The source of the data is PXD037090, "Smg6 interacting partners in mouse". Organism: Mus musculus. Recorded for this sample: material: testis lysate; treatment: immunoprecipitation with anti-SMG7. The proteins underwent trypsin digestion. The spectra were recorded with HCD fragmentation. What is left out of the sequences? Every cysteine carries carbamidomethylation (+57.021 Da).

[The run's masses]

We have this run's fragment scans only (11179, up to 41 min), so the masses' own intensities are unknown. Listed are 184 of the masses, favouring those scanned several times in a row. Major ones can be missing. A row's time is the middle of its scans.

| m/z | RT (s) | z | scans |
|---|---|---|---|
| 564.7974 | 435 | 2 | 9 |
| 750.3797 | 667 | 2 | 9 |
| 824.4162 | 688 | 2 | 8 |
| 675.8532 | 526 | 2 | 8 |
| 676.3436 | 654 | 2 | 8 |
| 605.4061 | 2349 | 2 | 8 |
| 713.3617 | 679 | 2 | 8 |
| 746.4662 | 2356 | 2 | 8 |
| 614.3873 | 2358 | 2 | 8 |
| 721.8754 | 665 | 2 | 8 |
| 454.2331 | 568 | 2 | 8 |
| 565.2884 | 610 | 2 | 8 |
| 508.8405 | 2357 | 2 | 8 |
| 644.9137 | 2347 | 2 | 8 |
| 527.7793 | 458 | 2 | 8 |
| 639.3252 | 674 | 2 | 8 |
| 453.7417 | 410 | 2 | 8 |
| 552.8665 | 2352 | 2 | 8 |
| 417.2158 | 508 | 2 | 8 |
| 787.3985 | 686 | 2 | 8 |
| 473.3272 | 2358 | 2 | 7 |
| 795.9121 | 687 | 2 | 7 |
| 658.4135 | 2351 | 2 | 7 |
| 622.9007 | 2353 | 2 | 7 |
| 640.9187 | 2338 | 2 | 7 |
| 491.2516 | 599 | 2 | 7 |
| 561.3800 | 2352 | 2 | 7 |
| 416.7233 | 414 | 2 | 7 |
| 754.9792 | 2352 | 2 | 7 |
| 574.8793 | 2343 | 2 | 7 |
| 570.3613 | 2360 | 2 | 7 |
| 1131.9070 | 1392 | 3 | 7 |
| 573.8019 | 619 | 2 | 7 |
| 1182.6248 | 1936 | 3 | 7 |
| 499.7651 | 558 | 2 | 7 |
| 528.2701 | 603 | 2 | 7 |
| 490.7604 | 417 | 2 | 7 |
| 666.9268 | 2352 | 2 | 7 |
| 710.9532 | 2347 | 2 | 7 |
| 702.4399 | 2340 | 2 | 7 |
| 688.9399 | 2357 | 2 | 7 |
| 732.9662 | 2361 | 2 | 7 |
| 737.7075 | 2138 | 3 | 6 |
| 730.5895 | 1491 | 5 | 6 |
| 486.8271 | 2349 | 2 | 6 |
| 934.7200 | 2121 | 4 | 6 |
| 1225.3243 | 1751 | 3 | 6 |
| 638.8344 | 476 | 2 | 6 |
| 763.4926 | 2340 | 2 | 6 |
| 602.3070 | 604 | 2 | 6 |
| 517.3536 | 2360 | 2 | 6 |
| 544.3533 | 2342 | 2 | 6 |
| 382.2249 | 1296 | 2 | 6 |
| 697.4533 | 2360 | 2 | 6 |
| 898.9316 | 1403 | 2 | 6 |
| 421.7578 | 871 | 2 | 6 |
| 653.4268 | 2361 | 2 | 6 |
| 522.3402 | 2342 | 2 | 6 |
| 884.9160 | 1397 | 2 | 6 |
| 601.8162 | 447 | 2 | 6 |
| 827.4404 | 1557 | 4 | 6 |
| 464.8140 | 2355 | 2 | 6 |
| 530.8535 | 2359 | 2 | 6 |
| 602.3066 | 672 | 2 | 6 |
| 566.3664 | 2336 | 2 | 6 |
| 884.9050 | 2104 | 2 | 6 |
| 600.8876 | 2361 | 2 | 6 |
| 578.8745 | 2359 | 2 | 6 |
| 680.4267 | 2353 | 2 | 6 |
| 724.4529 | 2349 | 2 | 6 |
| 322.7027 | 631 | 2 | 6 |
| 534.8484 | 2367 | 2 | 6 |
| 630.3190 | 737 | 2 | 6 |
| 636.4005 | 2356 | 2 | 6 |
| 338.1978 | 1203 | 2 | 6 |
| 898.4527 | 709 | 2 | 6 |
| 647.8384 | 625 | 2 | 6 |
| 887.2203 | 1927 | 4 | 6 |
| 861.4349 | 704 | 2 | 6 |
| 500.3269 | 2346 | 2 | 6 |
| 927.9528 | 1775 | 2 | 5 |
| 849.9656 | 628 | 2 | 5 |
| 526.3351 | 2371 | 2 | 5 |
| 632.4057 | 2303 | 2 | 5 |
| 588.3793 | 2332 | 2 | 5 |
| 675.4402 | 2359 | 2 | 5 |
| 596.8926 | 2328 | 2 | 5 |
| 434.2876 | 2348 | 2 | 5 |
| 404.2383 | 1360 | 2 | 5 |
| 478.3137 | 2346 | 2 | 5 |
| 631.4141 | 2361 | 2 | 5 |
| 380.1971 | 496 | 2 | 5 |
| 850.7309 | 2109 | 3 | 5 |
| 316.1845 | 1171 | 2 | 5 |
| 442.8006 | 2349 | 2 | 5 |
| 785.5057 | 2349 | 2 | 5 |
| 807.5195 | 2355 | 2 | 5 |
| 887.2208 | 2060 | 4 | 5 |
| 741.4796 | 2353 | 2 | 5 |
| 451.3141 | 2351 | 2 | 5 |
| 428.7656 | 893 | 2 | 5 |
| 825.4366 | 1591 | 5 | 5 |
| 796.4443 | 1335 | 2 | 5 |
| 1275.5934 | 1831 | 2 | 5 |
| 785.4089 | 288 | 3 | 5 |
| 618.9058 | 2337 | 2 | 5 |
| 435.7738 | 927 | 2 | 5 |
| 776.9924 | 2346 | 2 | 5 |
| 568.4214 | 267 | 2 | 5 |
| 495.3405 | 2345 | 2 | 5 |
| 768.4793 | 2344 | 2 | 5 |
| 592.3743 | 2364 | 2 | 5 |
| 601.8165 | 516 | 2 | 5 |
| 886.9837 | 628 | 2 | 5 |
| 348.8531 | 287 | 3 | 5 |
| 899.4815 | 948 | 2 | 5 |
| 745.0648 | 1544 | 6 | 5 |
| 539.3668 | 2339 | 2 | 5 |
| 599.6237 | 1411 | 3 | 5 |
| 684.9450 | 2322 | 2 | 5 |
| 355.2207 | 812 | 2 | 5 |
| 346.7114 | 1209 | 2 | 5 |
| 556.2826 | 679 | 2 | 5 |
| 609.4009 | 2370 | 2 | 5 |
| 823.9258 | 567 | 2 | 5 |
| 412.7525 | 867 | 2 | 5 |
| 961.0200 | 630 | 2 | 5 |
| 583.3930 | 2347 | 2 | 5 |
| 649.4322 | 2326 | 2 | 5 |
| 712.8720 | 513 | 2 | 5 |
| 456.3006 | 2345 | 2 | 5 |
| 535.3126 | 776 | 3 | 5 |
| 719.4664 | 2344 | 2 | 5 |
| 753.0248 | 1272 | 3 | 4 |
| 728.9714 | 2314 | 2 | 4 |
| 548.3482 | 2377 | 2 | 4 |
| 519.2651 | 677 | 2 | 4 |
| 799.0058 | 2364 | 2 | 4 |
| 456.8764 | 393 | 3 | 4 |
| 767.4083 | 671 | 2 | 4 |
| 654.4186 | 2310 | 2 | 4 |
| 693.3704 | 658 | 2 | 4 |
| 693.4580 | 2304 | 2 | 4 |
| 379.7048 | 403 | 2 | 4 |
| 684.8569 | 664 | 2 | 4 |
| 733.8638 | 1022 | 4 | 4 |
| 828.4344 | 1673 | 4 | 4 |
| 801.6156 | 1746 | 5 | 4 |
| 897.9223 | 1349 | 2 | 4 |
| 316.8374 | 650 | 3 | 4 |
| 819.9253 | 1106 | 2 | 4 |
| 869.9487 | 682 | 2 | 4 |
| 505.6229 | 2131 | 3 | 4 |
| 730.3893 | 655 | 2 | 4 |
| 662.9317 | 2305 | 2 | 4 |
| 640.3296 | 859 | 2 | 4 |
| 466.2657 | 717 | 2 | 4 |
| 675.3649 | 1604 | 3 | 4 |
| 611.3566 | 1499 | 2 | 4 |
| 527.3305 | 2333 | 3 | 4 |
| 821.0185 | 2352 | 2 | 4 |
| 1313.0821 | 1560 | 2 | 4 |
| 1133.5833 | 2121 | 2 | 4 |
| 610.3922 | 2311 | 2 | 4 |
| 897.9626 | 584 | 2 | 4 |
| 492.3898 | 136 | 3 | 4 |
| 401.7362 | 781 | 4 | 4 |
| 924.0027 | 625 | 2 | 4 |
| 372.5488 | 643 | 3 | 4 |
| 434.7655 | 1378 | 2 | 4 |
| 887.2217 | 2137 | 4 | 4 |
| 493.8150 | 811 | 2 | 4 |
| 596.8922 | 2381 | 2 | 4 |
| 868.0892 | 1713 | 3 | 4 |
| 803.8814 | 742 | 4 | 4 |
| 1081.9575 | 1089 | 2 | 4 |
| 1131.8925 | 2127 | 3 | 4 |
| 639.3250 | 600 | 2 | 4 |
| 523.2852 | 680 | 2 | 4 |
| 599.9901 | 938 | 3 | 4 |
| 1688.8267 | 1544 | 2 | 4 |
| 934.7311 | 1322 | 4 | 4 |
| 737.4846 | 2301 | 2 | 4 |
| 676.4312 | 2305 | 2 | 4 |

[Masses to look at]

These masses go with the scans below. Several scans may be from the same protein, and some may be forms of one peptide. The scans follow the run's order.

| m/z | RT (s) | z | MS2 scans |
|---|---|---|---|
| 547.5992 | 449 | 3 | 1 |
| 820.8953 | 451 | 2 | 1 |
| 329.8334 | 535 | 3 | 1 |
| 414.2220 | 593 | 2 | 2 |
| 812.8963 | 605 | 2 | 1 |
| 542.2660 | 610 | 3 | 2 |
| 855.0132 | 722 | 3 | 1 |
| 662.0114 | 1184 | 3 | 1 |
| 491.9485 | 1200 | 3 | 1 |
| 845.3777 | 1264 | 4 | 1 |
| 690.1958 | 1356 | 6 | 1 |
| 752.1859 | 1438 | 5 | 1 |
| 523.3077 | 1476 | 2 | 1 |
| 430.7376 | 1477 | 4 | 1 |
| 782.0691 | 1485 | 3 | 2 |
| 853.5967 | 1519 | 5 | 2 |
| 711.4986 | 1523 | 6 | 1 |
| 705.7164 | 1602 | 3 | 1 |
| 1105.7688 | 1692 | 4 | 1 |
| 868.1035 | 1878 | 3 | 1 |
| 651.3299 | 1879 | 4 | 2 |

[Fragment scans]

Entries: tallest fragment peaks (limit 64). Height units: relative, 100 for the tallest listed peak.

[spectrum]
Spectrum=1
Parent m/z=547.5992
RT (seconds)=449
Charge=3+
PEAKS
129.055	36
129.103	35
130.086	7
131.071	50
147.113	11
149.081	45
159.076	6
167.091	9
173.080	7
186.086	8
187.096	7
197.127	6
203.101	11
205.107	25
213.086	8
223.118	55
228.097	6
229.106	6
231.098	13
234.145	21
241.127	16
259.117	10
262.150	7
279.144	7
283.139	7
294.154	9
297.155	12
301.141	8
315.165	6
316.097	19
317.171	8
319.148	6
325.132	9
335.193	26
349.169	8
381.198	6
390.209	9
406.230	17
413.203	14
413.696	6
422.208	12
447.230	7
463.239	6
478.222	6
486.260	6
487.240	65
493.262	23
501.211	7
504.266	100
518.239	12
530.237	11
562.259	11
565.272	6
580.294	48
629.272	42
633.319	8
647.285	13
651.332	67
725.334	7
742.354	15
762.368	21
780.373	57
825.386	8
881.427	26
Peak annotations: y1 +K 147.113 | y2 +S 234.145 | y3 +T 335.193 | y4 +A 406.230 | y5 +S 493.262 | y6 +S 580.294 | y7 +A 651.332 | y8 +E 780.373 | y9 +T 881.427 | b6 647.285 | y1-H2O 129.103 | y1-NH3 130.086 | y7-H2O 633.319 | y8-H2O 762.368 | b3-H2O 316.097 | b5-H2O 501.211 | b6-H2O 629.272 | b7-H2O 742.354 | b8-H2O++ 422.208 | a2 159.076
Peptide matches:
1) EGM(ox)KGQLTEASSATSK (99%)

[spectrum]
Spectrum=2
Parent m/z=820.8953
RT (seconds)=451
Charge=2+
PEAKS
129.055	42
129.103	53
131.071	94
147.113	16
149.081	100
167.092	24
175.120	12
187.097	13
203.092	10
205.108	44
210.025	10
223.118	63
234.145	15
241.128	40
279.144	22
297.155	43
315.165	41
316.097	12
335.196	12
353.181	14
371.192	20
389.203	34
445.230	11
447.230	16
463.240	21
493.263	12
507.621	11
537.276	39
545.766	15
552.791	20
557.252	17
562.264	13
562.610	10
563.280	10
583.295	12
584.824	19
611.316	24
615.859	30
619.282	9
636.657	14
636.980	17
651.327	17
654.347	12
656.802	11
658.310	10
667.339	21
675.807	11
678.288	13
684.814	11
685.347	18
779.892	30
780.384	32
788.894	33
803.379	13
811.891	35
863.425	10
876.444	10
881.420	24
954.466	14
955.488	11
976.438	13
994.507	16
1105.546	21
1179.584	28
Same neutral mass as scan 1, in a different charge state and at about the same time. Recurring here: scan 1's y1, y2, y3, y5, y7, y8 and y9.
Peak annotations: y1 +K 147.113 | y2 +S 234.145 | y3 +T 335.196 | y5 +SA 493.263 | y7 +AS 651.327 | y8 +E 780.384 | y9 +T 881.420 | y10 +L 994.507 | y12 +GQ 1179.584 | y13++ +K 654.347 | y1-H2O 129.103 | y4-NH3 389.203 | y9-H2O 863.425 | y11-NH3 1105.546 | y11-H2O++ 552.791 | b3-H2O 316.097 | precursor-CH4SO++ 788.894 | precursor-H2O++ 811.891
Peptide matches:
1) EGM(ox)KGQLTEASSATSK (99%)

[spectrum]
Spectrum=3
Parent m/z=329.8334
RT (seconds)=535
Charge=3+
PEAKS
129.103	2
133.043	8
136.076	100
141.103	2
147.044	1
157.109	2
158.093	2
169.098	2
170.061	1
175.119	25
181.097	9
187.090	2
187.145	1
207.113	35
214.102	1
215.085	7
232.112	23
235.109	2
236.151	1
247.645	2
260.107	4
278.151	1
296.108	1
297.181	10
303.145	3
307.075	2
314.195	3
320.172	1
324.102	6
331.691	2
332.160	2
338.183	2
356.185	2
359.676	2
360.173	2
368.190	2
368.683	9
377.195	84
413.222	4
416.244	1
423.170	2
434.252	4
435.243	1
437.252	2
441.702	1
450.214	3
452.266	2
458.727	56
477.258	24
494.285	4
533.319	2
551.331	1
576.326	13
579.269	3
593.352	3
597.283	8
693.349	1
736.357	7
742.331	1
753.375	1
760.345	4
Peak annotations: y1 +R 175.119 | y3 +YR 494.285 | y3++ 247.645 | y4 +V 593.352 | y4++ 297.181 | y5 +C 753.375 | y5++ 377.195 | y6++ +Y 458.727 | b2 +AY 235.109 | y1-H2O 157.109 | y1-NH3 158.093 | y2-NH3 314.195 | y3-NH3 477.258 | y4-NH3 576.326 | y5-NH3 736.357 | y5-NH3++ 368.683 | y6-NH3++ 450.214 | a2 207.113 | int CV-CO 232.112 | int CV 260.107 | int YC-CO 296.108 | int YR 320.172 | int YC 324.102 | int YCV 423.170 | int CVYR 579.269 | Imm-C(cam) 133.043 | Imm-Y 136.076
Peptide matches:
1) AYCVYRR (99%)

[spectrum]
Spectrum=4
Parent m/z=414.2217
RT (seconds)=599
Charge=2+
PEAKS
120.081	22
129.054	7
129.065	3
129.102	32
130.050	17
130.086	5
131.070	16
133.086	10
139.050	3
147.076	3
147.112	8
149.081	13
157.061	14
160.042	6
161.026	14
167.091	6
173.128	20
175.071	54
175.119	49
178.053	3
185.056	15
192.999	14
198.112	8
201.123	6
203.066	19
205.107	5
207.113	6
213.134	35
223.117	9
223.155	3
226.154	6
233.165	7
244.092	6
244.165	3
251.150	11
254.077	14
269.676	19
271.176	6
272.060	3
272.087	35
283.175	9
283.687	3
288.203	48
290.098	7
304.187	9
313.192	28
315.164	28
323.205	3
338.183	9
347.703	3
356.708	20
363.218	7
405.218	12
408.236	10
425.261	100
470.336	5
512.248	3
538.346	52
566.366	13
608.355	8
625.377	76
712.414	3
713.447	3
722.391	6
Peak annotations: y1 +R 175.119 | y2 +L 288.203 | y3 +H 425.261 | y4 +L 538.346 | y4++ 269.676 | y5 +S 625.377 | y5++ 313.192 | y6 +S 712.414 | y6++ 356.708 | b2 +DS 203.066 | b3 +S 290.098 | y2-NH3 271.176 | y3-NH3 408.236 | y5-NH3 608.355 | y5-H2O++ 304.187 | y6-H2O++ 347.703 | b2-H2O 185.056 | b3-H2O 272.087 | a2 175.071 | precursor-H2O++ 405.218 | int SL-CO 173.128 | int SL 201.123 | int LH-CO 223.155 | int LH 251.150 | int SLH 338.183
Peptide matches:
1) DSSLHLR (99%)

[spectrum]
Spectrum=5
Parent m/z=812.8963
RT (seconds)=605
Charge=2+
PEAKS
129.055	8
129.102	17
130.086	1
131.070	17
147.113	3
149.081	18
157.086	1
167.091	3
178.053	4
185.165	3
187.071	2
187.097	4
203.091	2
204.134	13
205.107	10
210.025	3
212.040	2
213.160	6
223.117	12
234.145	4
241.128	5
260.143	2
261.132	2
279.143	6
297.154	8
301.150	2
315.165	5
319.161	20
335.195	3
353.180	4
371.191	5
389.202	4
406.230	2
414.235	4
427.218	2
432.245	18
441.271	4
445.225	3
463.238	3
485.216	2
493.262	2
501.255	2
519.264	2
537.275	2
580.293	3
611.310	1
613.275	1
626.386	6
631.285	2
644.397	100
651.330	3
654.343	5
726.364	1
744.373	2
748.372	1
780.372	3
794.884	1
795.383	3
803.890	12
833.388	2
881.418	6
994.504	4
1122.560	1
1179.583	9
Compared with scan 1, the neutral mass is about 16.00 Da lighter. The peaks in common include scan 1's y2, y3, y4, y5, y6, y7, y8 and y9. Moved by the same mass: that scan's b6 to 631.285.
Peak annotations: y1 +K 147.113 | y2 +S 234.145 | y3 +T 335.195 | y4 +A 406.230 | y5 +S 493.262 | y6 +S 580.293 | y7 +A 651.330 | y8 +E 780.372 | y9 +T 881.418 | y10 +L 994.504 | y11 +Q 1122.560 | y12 +G 1179.583 | y13++ +K 654.343 | y15++ +GM 748.372 | b2 +EG 187.071 | b6 631.285 | b7 +L 744.373 | y1-H2O 129.102 | y1-NH3 130.086 | y4-NH3 389.202 | b5-H2O 485.216 | b6-H2O 613.275 | b7-H2O 726.364 | precursor-H2O++ 803.890
Peptide matches:
1) EGMKGQLTEASSATSK (99%)

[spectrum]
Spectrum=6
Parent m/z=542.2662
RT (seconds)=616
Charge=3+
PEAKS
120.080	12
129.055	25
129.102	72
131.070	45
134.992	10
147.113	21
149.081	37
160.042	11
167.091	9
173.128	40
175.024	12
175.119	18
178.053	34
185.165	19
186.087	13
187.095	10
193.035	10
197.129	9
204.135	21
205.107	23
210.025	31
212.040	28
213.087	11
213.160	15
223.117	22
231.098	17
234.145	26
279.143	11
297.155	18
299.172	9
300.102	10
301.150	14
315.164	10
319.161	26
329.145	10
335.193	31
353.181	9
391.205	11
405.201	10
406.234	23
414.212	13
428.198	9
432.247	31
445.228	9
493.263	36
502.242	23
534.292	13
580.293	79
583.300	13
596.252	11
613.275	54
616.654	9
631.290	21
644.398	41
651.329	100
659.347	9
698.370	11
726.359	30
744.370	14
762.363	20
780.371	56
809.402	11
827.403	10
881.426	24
Same neutral mass as scan 5, in a different charge state and at about the same time. Recurring here: scan 5's y2, y3, y4, y5, y6, y7, y8 and y9.
Peak annotations: y1 +K 147.113 | y2 +S 234.145 | y3 +T 335.193 | y4 +A 406.234 | y5 +S 493.263 | y6 +S 580.293 | y7 +A 651.329 | y8 +E 780.371 | y9 +T 881.426 | b6 631.290 | b7 +L 744.370 | y1-H2O 129.102 | y8-H2O 762.363 | b3-H2O 300.102 | b4-H2O 428.198 | b6-H2O 613.275 | b7-H2O 726.359 | b8-H2O 827.403 | b8-H2O++ 414.212 | int GQL 299.172
Peptide matches:
1) EGMKGQLTEASSATSK (99%)

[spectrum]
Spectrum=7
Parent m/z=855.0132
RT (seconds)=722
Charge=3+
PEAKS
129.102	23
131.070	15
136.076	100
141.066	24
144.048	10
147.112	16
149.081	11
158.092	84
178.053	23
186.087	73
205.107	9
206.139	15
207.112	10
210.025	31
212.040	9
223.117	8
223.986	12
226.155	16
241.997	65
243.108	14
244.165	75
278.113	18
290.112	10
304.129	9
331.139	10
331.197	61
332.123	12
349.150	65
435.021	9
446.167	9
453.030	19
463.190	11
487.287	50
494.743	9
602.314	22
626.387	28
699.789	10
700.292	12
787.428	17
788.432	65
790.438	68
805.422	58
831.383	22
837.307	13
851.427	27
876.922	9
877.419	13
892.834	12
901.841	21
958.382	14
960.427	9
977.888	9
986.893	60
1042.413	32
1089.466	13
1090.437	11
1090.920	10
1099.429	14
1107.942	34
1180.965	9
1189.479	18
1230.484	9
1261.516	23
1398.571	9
Peak annotations: y1 +K 147.112 | y2 +P 244.165 | y3 +S 331.197 | y5 +GV 487.287 | y6 +D 602.314 | y9 +GGD 831.383 | y10 +E 960.427 | y11 +E 1089.466 | y13 +GD 1261.516 | y14 +H 1398.571 | y14++ 699.789 | y17++ +ECD 901.841 | y18++ +L 958.382 | y19++ +G 986.893 | y21++ +NQ 1107.942 | y22++ +Y 1189.479 | b2 +NA 186.087 | b3 +Y 349.150 | b4 +N 463.190 | y1-H2O 129.102 | y2-H2O 226.155 | y17-H2O++ 892.834 | y19-H2O++ 977.888 | y20-NH3++ 1042.413 | y21-NH3++ 1099.429 | y22-NH3++ 1180.965 | b3-H2O 331.139 | b3-NH3 332.123 | b4-NH3 446.167 | a2 158.092 | int NQ 243.108 | int YN 278.113 | Imm-Y 136.076 | y14++ 13C 700.292
Peptide matches:
1) NAYNQGLECDHGDEEGGDDGVSPK (99%)

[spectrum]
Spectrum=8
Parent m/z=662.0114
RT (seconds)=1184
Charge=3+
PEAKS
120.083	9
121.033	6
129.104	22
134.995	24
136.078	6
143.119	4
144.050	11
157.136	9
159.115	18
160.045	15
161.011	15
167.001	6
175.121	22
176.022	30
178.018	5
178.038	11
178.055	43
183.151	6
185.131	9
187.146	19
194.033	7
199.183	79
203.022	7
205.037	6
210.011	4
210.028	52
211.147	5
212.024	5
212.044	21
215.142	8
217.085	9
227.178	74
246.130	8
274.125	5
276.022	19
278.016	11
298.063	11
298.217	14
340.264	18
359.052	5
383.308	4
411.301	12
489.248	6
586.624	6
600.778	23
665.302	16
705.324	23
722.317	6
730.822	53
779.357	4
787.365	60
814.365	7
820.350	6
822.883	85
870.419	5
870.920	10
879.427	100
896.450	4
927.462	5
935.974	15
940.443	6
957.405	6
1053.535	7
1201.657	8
Peak annotations: y1 +R 175.121 | y4 +NAE 489.248 | y6 +SE 705.324 | y7 +D 820.350 | y8 +H 957.405 | y10++ +SR 600.778 | y11++ +E 665.302 | y12++ +M 730.822 | y13++ +I 787.365 | y14++ +A 822.883 | y15++ +L 879.427 | y15+++ 586.624 | y16++ +L 935.974 | b2 +LL 227.178 | b3 +L 340.264 | b4 +A 411.301 | y14-NH3++ 814.365 | y15-H2O++ 870.419 | y15-NH3++ 870.920 | y16-NH3++ 927.462 | b16-H2O++ 896.450 | a2 199.183 | a4 383.308 | int LA-CO 157.136 | int LA 185.131 | int ES 217.085 | int LLA 298.217
Peptide matches:
1) LLLAIMESRHDSENAER (45%)
2) LLLALMESRHDSENAER (45%)
These differ only by I and L, which have the same mass.

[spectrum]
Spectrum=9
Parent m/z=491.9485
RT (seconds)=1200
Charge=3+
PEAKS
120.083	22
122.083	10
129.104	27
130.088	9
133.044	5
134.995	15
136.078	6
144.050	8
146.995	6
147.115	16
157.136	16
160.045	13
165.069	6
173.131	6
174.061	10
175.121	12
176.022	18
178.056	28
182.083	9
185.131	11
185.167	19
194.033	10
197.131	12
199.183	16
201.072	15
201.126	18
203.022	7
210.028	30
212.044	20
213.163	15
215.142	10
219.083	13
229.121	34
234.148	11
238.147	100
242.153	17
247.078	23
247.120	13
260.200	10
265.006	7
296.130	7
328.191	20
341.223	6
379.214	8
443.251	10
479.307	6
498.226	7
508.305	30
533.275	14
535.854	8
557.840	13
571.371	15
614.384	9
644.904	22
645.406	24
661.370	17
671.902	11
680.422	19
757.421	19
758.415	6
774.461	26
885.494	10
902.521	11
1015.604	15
Peak annotations: y1 +K 147.115 | y2 +S 234.148 | y5 +NNA 533.275 | y6 +K 661.370 | y7 +L 774.461 | y8 +Q 902.521 | y9 +L 1015.604 | y9++ 508.305 | y10++ +V 557.840 | y11++ +L 614.384 | y12++ +D 671.902 | b2 +MD 247.078 | y1-H2O 129.104 | y1-NH3 130.088 | y8-NH3 885.494 | y8-NH3++ 443.251 | a2 219.083 | int DLV 328.191 | int VLQ 341.223
Peptide matches:
1) MDLVLQLKNNASK (90%)

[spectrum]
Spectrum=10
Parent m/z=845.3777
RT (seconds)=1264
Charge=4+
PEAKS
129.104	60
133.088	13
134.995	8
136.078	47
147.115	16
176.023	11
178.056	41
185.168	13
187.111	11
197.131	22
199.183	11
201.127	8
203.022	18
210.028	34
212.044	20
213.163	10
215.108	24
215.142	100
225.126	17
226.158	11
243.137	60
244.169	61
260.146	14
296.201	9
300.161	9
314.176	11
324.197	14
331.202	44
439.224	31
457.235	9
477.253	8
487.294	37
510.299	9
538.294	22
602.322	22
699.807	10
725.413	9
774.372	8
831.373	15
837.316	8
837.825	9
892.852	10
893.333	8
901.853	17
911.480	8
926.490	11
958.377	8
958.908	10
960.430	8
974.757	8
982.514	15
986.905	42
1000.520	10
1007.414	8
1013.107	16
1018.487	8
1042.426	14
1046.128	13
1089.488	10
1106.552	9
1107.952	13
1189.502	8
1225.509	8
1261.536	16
Peak annotations: y1 +K 147.115 | y2 +P 244.169 | y3 +S 331.202 | y5 +GV 487.294 | y6 +D 602.322 | y8 +GD 774.372 | y10 +EG 960.430 | y11 +E 1089.488 | y13 +GD 1261.536 | y14++ +H 699.807 | y17++ +ECD 901.853 | y19++ +GL 986.905 | y21++ +NQ 1107.952 | y22++ +Y 1189.502 | b2 +EL 243.137 | b4 +VD 457.235 | b9 1000.520 | y1-H2O 129.104 | y2-H2O 226.158 | y3-NH3 314.176 | y17-H2O++ 892.852 | y17-NH3++ 893.333 | y20-NH3++ 1042.426 | b2-H2O 225.126 | b3-H2O 324.197 | b4-H2O 439.224 | b5-H2O 538.294 | b8-H2O 911.480 | b9-H2O 982.514 | a2 215.142 | int LV-CO 185.168 | int VS 187.111 | int LV 213.163 | int MK 260.146 | int GLE 300.161 | int KNAY 477.253 | Imm-Y 136.078
Peptide matches:
1) ELVDVMKNAYNQGLECDHGDEEGGDDGVSPK with an M+1 precursor (95%)

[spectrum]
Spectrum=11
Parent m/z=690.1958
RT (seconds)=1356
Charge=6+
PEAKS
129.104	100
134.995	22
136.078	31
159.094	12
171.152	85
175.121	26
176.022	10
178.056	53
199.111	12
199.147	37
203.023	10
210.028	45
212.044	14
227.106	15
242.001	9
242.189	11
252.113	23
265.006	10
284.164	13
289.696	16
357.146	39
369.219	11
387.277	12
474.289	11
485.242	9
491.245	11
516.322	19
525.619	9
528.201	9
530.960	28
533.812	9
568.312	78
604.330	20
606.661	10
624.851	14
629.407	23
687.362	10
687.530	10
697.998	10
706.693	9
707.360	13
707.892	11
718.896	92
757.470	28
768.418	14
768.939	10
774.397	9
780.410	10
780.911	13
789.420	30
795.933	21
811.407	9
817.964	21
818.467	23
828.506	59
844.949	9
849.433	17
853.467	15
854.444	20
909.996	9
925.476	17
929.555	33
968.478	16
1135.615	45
Peak annotations: y1 +R 175.121 | y3 +IV 387.277 | y4 +E 516.322 | y5 +I 629.407 | y6 +Q 757.470 | y7 +A 828.506 | y8 +T 929.555 | y9++ +H 533.812 | y12++ +YAN 707.892 | y13++ +Y 789.420 | y14++ +K 853.467 | y22+++ 849.433 | b2 +HN 252.113 | b14++ 795.933 | b14+++ 530.960 | b19+++ 706.693 | y13-H2O++ 780.410 | y13-NH3++ 780.911 | y14-NH3++ 844.949 | precursor-NH3^6 687.362 | int PGSD 357.146 | int PEEGD 528.201 | Imm-Y 136.078 | precursor-NH3^6 13C 687.530
Peptide matches:
1) HNKLLQQMLKPGSDPEEGDEALKYYANHTAQIEIVR (90%)

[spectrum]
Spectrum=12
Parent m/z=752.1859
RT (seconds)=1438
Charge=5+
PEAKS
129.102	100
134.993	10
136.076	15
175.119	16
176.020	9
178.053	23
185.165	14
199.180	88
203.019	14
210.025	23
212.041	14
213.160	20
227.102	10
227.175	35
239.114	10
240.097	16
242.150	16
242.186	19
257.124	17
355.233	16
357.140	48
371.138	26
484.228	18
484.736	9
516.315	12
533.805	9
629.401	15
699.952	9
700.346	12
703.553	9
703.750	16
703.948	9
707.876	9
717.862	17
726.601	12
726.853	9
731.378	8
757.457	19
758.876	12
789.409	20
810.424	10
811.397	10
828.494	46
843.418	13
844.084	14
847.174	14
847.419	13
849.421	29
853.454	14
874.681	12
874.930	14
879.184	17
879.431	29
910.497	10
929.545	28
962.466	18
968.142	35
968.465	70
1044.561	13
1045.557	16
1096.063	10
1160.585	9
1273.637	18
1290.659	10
Relative to scan 11, this peptide measures about 379.24 Da lighter. Shared peaks include that scan's y6, y7, y8, y9++, y12++, y13++, y14++ and y22+++.
Peak annotations: y1 +R 175.119 | y4 +EIV 516.315 | y5 +I 629.401 | y6 +Q 757.457 | y7 +A 828.494 | y8 +T 929.545 | y9++ +H 533.805 | y12++ +YAN 707.876 | y13++ +Y 789.409 | y14++ +K 853.454 | y19++ 1096.063 | y20++ +E 1160.585 | y22++ +PE 1273.637 | y22+++ 849.421 | y26+++ 968.142 | b2 +LL 227.175 | b3 +Q 355.233 | a2 199.180 | int PGSD 357.140 | Imm-Y 136.076
Peptide matches:
1) LLQQMLKPGSDPEEGDEALKYYANHTAQIEIVR (99%)

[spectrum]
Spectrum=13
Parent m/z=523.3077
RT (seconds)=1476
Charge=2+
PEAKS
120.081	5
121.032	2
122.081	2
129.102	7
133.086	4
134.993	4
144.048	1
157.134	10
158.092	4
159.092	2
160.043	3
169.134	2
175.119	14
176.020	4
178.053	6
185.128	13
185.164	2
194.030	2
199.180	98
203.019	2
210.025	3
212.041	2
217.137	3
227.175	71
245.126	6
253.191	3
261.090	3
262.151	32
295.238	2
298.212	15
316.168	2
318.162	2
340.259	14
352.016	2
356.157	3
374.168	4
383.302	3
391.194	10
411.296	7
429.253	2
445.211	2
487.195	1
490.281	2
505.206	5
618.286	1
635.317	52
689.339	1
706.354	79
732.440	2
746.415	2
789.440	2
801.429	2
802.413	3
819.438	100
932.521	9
Peak annotations: y1 +R 175.119 | y2 +S 262.151 | y3 +E 391.194 | y5 +IM 635.317 | y5++ 318.162 | y6 +A 706.354 | y7 +L 819.438 | y8 +L 932.521 | b2 +LL 227.175 | b3 +L 340.259 | b4 +A 411.296 | y1-NH3 158.092 | y2-NH3 245.126 | y3-NH3 374.168 | y4-NH3 505.206 | y5-NH3 618.286 | y7-H2O 801.429 | y7-NH3 802.413 | a2 199.180 | a4 383.302 | int LA-CO 157.134 | int LA 185.128 | int ME 261.090 | int LLA 298.212 | int AIM 316.168 | int LAIM 429.253 | int AIME 445.211
Peptide matches:
1) LLLAIMESR (50%)
2) LLLALMESR (50%)
These differ only by I and L, which have the same mass.

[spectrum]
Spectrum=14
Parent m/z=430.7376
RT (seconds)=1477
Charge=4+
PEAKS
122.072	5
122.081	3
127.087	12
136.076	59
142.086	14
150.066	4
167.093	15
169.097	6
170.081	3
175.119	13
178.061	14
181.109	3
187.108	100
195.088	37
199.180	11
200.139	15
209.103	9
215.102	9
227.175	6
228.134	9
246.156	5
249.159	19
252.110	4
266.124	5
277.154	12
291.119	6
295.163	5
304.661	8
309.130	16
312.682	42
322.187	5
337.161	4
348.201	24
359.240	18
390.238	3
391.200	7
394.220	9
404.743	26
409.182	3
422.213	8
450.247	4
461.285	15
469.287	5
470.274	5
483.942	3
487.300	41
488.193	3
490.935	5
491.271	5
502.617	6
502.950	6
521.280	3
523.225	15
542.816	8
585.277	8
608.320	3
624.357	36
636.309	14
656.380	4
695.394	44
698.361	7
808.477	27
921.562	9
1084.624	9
Peak annotations: y1 +R 175.119 | y2 +A 246.156 | y3 +L 359.240 | y4 +Q 487.300 | y5 +H 624.357 | y5++ 312.682 | y6 +A 695.394 | y6++ 348.201 | y7 +L 808.477 | y7++ 404.743 | y8 +I 921.562 | y8++ 461.285 | y9 +Y 1084.624 | y9++ 542.816 | y11++ +NI 656.380 | y13+++ +GH 502.617 | b2 +DV 215.102 | b4 +GH 409.182 | b5 +N 523.225 | b6 +I 636.309 | y4-H2O 469.287 | y4-NH3 470.274 | b11-H2O++ 608.320 | a2 187.108 | int GH-CO 167.093 | int AH-CO 181.109 | int GH 195.088 | int IL-CO 199.180 | int NI-CO 200.139 | int AH 209.103 | int IL 227.175 | int NI 228.134 | int IY-CO 249.159 | int HN 252.110 | int HQ 266.124 | int IY 277.154 | int GHN 309.130 | int LAH 322.187 | int AHQ 337.161 | int IYI 390.238 | int NIY 391.200 | int GHNI 422.213 | int LAHQ 450.247 | Imm-Y 136.076 | y13+++ 13C 502.950
Peptide matches:
1) DVGHNIYILAHQLAR (99%)

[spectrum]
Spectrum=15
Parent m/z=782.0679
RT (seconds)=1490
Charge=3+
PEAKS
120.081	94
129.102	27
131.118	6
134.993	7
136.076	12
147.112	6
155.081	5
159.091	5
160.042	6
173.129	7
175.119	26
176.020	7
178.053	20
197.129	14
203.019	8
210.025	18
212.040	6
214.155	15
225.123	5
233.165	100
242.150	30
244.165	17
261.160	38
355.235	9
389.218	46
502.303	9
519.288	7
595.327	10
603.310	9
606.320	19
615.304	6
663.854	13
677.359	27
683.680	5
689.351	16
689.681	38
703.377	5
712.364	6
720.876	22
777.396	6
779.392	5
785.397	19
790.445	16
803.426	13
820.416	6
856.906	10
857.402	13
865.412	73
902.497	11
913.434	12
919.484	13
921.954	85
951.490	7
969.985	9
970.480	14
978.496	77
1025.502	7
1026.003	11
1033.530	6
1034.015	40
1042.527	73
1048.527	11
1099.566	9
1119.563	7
Peak annotations: y1 +R 175.119 | y9++ 595.327 | y10++ +H 663.854 | y11++ +N 720.876 | y12++ +E 785.397 | y13++ +C 865.412 | y14++ +L 921.954 | y15++ +L 978.496 | y16++ +Q 1042.527 | b2 +FL 261.160 | b3 +Q 389.218 | b4 +L 502.303 | y11-NH3++ 712.364 | y13-NH3++ 856.906 | y14-NH3++ 913.434 | y15-NH3++ 969.985 | y16-H2O++ 1033.530 | y16-NH3++ 1034.015 | a2 233.165 | int LQ-CO 214.155 | int LQ 242.150 | int LQL 355.235 | Imm-F 120.081 | y13-NH3++ 13C 857.402 | y15-NH3++ 13C 970.480
Peptide matches:
1) FLQLLCENHNRELQNFLR (99%)

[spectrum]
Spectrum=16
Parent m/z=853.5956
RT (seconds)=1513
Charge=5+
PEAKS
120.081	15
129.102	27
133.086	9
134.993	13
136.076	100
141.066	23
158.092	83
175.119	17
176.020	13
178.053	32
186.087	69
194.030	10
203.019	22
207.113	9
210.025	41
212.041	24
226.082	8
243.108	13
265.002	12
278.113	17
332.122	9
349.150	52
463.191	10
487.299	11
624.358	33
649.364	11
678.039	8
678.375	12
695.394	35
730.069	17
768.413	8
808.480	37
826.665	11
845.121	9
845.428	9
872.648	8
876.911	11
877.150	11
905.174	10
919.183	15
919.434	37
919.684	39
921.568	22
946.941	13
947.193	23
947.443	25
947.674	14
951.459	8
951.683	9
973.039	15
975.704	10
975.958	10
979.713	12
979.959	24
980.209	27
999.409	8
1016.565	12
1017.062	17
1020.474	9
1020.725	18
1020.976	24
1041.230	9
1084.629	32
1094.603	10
Relative to scan 7, the neutral mass is about 1700.92 Da heavier. Recurring here: scan 7's b2, b3 and b4.
Peak annotations: y1 +R 175.119 | y4 +QLA 487.299 | y5 +H 624.358 | y6 +A 695.394 | y7 +L 808.480 | y8 +I 921.568 | y9 +Y 1084.629 | y17++ 973.039 | y18++ +S 1016.565 | y18+++ 678.039 | y20++ +GV 1094.603 | y20+++ 730.069 | y21+++ +D 768.413 | b2 +NA 186.087 | b3 +Y 349.150 | b4 +N 463.191 | y6-NH3 678.375 | b3-NH3 332.122 | a2 158.092 | int NQ 243.108 | int YN 278.113 | Imm-Y 136.076 | y18++ 13C 1017.062
Peptide matches:
1) NAYNQGLECDHGDEEGGDDGVSPKDVGHNIYILAHQLAR (90%)

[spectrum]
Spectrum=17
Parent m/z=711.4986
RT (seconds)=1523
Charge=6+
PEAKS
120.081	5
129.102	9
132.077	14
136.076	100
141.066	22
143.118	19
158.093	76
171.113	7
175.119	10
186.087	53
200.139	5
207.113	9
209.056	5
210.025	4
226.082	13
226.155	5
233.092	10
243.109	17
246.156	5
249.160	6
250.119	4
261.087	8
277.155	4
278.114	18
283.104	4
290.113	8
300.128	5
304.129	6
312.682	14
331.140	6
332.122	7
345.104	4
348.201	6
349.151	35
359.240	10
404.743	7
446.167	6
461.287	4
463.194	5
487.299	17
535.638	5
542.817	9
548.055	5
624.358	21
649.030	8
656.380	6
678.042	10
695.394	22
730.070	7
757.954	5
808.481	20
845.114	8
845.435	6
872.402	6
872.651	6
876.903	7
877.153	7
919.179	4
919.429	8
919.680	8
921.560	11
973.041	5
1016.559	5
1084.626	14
Same neutral mass as scan 16, in a different charge state and at about the same time. Shared peaks include scan 16's y6, y7, y8, y9, y17++, y18++, y18+++ and y20+++.
Peak annotations: y1 +R 175.119 | y2 +A 246.156 | y3 +L 359.240 | y4 +Q 487.299 | y5 +H 624.358 | y5++ 312.682 | y6 +A 695.394 | y6++ 348.201 | y7 +L 808.481 | y7++ 404.743 | y8 +I 921.560 | y8++ 461.287 | y9 +Y 1084.626 | y9++ 542.817 | y11++ +NI 656.380 | y14+++ +VGH 535.638 | y17++ +PKD 973.041 | y17+++ 649.030 | y18++ +S 1016.559 | y18+++ 678.042 | y20+++ +GV 730.070 | b2 +NA 186.087 | b3 +Y 349.151 | b4 +N 463.194 | b3-H2O 331.140 | b3-NH3 332.122 | b4-NH3 446.167 | a2 158.093 | int GL-CO 143.118 | int GL 171.113 | int PK 226.155 | int NQ 243.109 | int IY-CO 249.160 | int YN-CO 250.119 | int IY 277.155 | int YN 278.114 | int NQG 300.128 | int GGDD 345.104 | Imm-Y 136.076
Peptide matches:
1) NAYNQGLECDHGDEEGGDDGVSPKDVGHNIYILAHQLAR (90%)

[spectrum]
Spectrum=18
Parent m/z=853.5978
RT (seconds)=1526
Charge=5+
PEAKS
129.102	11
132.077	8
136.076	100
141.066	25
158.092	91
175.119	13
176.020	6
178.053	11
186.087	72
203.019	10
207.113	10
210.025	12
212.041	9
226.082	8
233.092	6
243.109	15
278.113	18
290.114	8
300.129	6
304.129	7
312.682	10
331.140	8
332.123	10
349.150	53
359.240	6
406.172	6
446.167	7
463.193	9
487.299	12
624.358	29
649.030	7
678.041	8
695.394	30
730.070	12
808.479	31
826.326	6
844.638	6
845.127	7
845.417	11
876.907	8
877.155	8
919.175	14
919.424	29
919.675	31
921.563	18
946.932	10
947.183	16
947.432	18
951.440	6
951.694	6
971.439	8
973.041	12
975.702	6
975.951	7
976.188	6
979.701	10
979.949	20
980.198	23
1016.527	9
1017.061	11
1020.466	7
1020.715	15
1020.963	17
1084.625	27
Same neutral mass as scan 17, in a different charge state and at about the same time. The peaks in common include scan 17's y6, y7, y8, y9, y17++, y17+++, y18+++ and y20+++.
Peak annotations: y1 +R 175.119 | y3 +LA 359.240 | y4 +Q 487.299 | y5 +H 624.358 | y5++ 312.682 | y6 +A 695.394 | y7 +L 808.479 | y8 +I 921.563 | y9 +Y 1084.625 | y17++ 973.041 | y17+++ 649.030 | y18+++ +S 678.041 | y20+++ +GV 730.070 | b2 +NA 186.087 | b3 +Y 349.150 | b4 +N 463.193 | b3-H2O 331.140 | b3-NH3 332.123 | b4-NH3 446.167 | a2 158.092 | int NQ 243.109 | int YN 278.113 | int NQG 300.129 | int YNQ 406.172 | Imm-Y 136.076
Peptide matches:
1) NAYNQGLECDHGDEEGGDDGVSPKDVGHNIYILAHQLAR (90%)

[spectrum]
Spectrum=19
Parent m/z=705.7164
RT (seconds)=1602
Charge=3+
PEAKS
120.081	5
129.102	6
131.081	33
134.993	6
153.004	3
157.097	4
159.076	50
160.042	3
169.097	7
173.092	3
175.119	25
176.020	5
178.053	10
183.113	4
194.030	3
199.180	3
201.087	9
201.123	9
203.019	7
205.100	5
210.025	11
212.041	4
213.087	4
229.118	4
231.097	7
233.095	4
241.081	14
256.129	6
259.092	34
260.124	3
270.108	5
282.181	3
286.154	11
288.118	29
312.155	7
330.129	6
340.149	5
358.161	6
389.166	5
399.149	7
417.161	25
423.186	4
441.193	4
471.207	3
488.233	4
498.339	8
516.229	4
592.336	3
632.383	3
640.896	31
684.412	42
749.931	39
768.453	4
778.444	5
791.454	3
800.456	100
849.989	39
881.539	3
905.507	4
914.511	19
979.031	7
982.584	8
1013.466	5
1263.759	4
Peak annotations: y1 +R 175.119 | y4 +PIL 498.339 | y11++ 640.896 | y12++ +S 684.412 | y13++ +M 749.931 | y14++ +T 800.456 | y15++ +V 849.989 | y16++ +E 914.511 | y17++ +E 979.031 | b2 +SA 159.076 | b3 +E 288.118 | b4 +E 417.161 | b5 +V 516.229 | y6-NH3 768.453 | y7-NH3 881.539 | y8-NH3 982.584 | y11-NH3 1263.759 | y11-NH3++ 632.383 | y14-H2O++ 791.454 | y16-H2O++ 905.507 | b3-H2O 270.108 | b4-H2O 399.149 | a2 131.081 | a3 260.124 | a4 389.166 | a5 488.233 | int PA 169.097 | int AE-CO 173.092 | int VT-H2O 183.113 | int AE 201.087 | int VT 201.123 | int TM-CO 205.100 | int EV 229.118 | int EE-CO 231.097 | int TM 233.095 | int EE-H2O 241.081 | int SPA 256.129 | int EE 259.092 | int PAI 282.181 | int AEE 330.129 | int EEV-H2O 340.149 | int EEV 358.161
Peptide matches:
1) SAEEVTMSPAITIMRPILR (99%)

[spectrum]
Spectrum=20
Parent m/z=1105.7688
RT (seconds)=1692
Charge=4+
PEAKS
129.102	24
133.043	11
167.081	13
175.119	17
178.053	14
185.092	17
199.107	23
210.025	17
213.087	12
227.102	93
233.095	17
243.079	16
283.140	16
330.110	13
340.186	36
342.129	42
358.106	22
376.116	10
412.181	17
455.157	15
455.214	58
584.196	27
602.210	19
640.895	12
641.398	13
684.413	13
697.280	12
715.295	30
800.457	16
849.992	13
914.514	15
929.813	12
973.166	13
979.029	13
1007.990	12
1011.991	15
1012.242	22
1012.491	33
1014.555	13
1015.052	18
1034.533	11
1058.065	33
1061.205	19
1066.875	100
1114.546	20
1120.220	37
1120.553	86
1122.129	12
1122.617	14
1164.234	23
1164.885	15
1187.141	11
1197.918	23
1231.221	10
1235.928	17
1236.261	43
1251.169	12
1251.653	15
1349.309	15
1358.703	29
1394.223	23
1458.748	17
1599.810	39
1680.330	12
Compared with scan 19, the neutral mass is about 2304.92 Da heavier. Recurring here: scan 19's y1, y11++, y12++, y14++, y15++, y16++ and y17++.
Peak annotations: y1 +R 175.119 | y11++ 640.895 | y12++ +S 684.413 | y14++ +TM 800.457 | y15++ +V 849.992 | y16++ +E 914.514 | y17++ +E 979.029 | y18++ +A 1014.555 | y19++ +S 1058.065 | y20++ +K 1122.129 | y22++ +EE 1251.169 | y25++ +GSA 1358.703 | y26++ +A 1394.223 | y26+++ 929.813 | y27++ +E 1458.748 | y29+++ +GQ 1034.533 | y30++ +P 1599.810 | y30+++ 1066.875 | y31+++ +C 1120.220 | y34+++ +DTM 1235.928 | y37++++ +PEI 1011.991 | b3 +EMD 376.116 | b5 +PE 602.210 | b6 +I 715.295 | b2-H2O 243.079 | b3-H2O 358.106 | b4-H2O 455.157 | b5-H2O 584.196 | b6-H2O 697.280 | a2 233.095 | int SP-H2O 167.081 | int SP 185.092 | int PE-CO 199.107 | int DP 213.087 | int PE 227.102 | int PGQ 283.140 | int PEI 340.186 | int DPE 342.129 | int PGQE 412.181 | int DPEI 455.214 | Imm-C(cam) 133.043 | y11++ 13C 641.398 | y37++++ 13C 1012.242 | y37++++ 13C2 1012.491 | y18++ 13C 1015.052 | y31+++ 13C 1120.553 | y34+++ 13C 1236.261
Peptide matches:
1) EMDPEIDTMCPGQEAGSAEEKSAEEVTMSPAITIMRPILR (99%)

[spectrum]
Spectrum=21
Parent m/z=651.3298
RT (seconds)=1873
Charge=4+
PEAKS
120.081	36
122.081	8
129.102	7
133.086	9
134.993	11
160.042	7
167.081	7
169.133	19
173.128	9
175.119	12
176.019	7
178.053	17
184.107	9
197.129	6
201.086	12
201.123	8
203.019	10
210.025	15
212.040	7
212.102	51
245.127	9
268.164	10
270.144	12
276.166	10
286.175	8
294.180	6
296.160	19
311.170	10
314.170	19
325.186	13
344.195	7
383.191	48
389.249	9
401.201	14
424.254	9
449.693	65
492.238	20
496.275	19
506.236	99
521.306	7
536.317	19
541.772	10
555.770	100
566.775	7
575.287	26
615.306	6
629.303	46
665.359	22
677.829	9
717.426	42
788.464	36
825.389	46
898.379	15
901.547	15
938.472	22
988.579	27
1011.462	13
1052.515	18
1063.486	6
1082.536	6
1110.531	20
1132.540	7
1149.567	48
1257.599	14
Peak annotations: y1 +R 175.119 | y2 +T 276.166 | y3 +L 389.249 | y4 +F 536.317 | y5 +E 665.359 | y6 +C 825.389 | y7 +I 938.472 | y8 +N 1052.515 | y9 +P 1149.567 | y9++ 575.287 | b7 898.379 | b7++ 449.693 | b8 +I 1011.462 | b8++ 506.236 | b9 +V 1110.531 | b9++ 555.770 | b10 +F 1257.599 | b10++ 629.303 | b11++ +P 677.829 | y9-NH3 1132.540 | y9-NH3++ 566.775 | a9 1082.536 | int PV-CO 169.133 | int PN-CO 184.107 | int PV 197.129 | int PN 212.102 | int FP 245.127 | int PVP 294.180 | int VPN 311.170 | int PNI 325.186 | int VFP 344.195 | int VPNI 424.254 | int PVPNI 521.306 | Imm-F 120.081
Peptide matches:
1) HDRTMEQIVFPVPNICEFLTR (99%)

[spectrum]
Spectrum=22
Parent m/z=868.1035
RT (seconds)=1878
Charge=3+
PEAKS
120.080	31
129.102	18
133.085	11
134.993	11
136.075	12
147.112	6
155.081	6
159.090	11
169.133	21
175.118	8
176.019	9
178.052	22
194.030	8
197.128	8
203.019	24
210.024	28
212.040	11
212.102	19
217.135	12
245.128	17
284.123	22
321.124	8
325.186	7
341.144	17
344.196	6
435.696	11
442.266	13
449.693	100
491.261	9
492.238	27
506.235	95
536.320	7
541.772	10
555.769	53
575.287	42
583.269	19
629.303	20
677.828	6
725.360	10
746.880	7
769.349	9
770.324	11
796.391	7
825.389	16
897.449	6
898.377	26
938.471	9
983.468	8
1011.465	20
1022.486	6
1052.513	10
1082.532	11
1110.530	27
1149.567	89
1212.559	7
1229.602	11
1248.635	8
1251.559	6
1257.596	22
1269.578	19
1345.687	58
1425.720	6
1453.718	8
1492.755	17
The same neutral mass as scan 21, at another charge and at about the same time. Shared peaks include scan 21's b11++, y1, y4, y6, y7, y8, y9 and y9++.
Peak annotations: y1 +R 175.118 | y4 +FLT 536.320 | y6 +CE 825.389 | y7 +I 938.471 | y8 +N 1052.513 | y9 +P 1149.567 | y9++ 575.287 | y10 +V 1248.635 | y11 +P 1345.687 | y12 +F 1492.755 | y12++ 746.880 | b6 770.324 | b7 +Q 898.377 | b7++ 449.693 | b8 +I 1011.465 | b8++ 506.235 | b9 +V 1110.530 | b9++ 555.769 | b10 +F 1257.596 | b10++ 629.303 | b11++ +P 677.828 | b12 +V 1453.718 | a8 983.468 | a9 1082.532 | a10 1229.602 | a12 1425.720 | int PV-CO 169.133 | int PV 197.128 | int PN 212.102 | int FP-CO 217.135 | int FP 245.128 | int PNI 325.186 | int VFP 344.196 | Imm-F 120.080
Peptide matches:
1) HDRTMEQIVFPVPNICEFLTR (99%)

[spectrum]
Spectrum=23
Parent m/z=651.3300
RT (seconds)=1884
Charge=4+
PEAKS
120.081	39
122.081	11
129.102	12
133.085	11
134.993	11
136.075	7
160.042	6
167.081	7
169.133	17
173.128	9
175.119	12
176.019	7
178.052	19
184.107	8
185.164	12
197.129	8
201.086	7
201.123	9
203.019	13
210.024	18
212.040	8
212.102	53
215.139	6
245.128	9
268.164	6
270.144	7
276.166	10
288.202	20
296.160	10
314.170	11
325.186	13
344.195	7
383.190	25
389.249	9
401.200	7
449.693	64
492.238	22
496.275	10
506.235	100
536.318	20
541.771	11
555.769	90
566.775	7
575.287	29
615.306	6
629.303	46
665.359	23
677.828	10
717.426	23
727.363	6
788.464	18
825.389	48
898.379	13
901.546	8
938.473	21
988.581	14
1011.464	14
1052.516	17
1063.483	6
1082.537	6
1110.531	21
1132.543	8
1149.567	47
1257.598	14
Same precursor as scan 21 and at about the same time. The peaks in common include that scan's y3, y4, y5, y6, y7, y8, y9 and y9++.
Peak annotations: y1 +R 175.119 | y2 +T 276.166 | y3 +L 389.249 | y4 +F 536.318 | y5 +E 665.359 | y6 +C 825.389 | y7 +I 938.473 | y8 +N 1052.516 | y9 +P 1149.567 | y9++ 575.287 | b7 898.379 | b7++ 449.693 | b8 +I 1011.464 | b8++ 506.235 | b9 +V 1110.531 | b9++ 555.769 | b10 +F 1257.598 | b10++ 629.303 | b11++ +P 677.828 | b12++ +V 727.363 | y9-NH3 1132.543 | y9-NH3++ 566.775 | a9 1082.537 | int PV-CO 169.133 | int PN-CO 184.107 | int PV 197.129 | int PN 212.102 | int LT 215.139 | int FP 245.128 | int PNI 325.186 | int VFP 344.195 | Imm-F 120.081
Peptide matches:
1) HDRTMEQIVFPVPNICEFLTR (99%)

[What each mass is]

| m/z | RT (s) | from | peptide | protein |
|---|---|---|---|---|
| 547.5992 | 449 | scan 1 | EGM(ox)KGQLTEASSATSK | Itpr2 |
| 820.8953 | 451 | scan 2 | EGM(ox)KGQLTEASSATSK | Itpr2 |
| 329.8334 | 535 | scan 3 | AYCVYRR | Itpr2 |
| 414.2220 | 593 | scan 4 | DSSLHLR | Itpr2 |
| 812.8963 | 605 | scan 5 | EGMKGQLTEASSATSK | Itpr2 |
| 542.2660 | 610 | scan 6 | EGMKGQLTEASSATSK | Itpr2 |
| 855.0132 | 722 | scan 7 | NAYNQGLECDHGDEEGGDDGVSPK | Itpr2 |
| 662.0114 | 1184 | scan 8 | LLLAIMESRHDSENAER (I or L uncertain) | Itpr2 (or a close relative) |
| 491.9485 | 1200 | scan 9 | MDLVLQLKNNASK | Itpr2 |
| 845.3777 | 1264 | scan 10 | ELVDVMKNAYNQGLECDHGDEEGGDDGVSPK with an M+1 precursor | Itpr2 |
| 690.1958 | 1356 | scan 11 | HNKLLQQMLKPGSDPEEGDEALKYYANHTAQIEIVR | Itpr2 |
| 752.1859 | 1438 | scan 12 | LLQQMLKPGSDPEEGDEALKYYANHTAQIEIVR | Itpr2 |
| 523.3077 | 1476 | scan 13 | LLLAIMESR (I or L uncertain) | Itpr2 (or a close relative) |
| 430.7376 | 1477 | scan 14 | DVGHNIYILAHQLAR | Itpr2 |
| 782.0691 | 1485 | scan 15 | FLQLLCENHNRELQNFLR | Itpr2 |
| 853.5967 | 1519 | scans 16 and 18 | NAYNQGLECDHGDEEGGDDGVSPKDVGHNIYILAHQLAR | Itpr2 |
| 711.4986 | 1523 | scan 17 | NAYNQGLECDHGDEEGGDDGVSPKDVGHNIYILAHQLAR | Itpr2 |
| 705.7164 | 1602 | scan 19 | SAEEVTMSPAITIMRPILR | Itpr2 |
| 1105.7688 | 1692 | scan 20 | EMDPEIDTMCPGQEAGSAEEKSAEEVTMSPAITIMRPILR | Itpr2 |
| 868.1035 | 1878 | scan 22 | HDRTMEQIVFPVPNICEFLTR | Itpr2 |
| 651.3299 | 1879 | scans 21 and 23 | HDRTMEQIVFPVPNICEFLTR | Itpr2 |

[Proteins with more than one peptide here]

- Scans 1, 2, 3, 4, 5, 6, 7, 8, 9, 10, 11, 12, 13, 14, 15, 16, 17, 18, 19, 20, 21, 22 and 23: 16 peptides of Inositol 1,4,5-trisphosphate-gated calcium channel ITPR2 (Itpr2, Q9Z329). These scans cover residues 1854-1941, 2034-2063 and 2072-2174 of its 2701 residues. 2 of the peptides could also come from a close relative.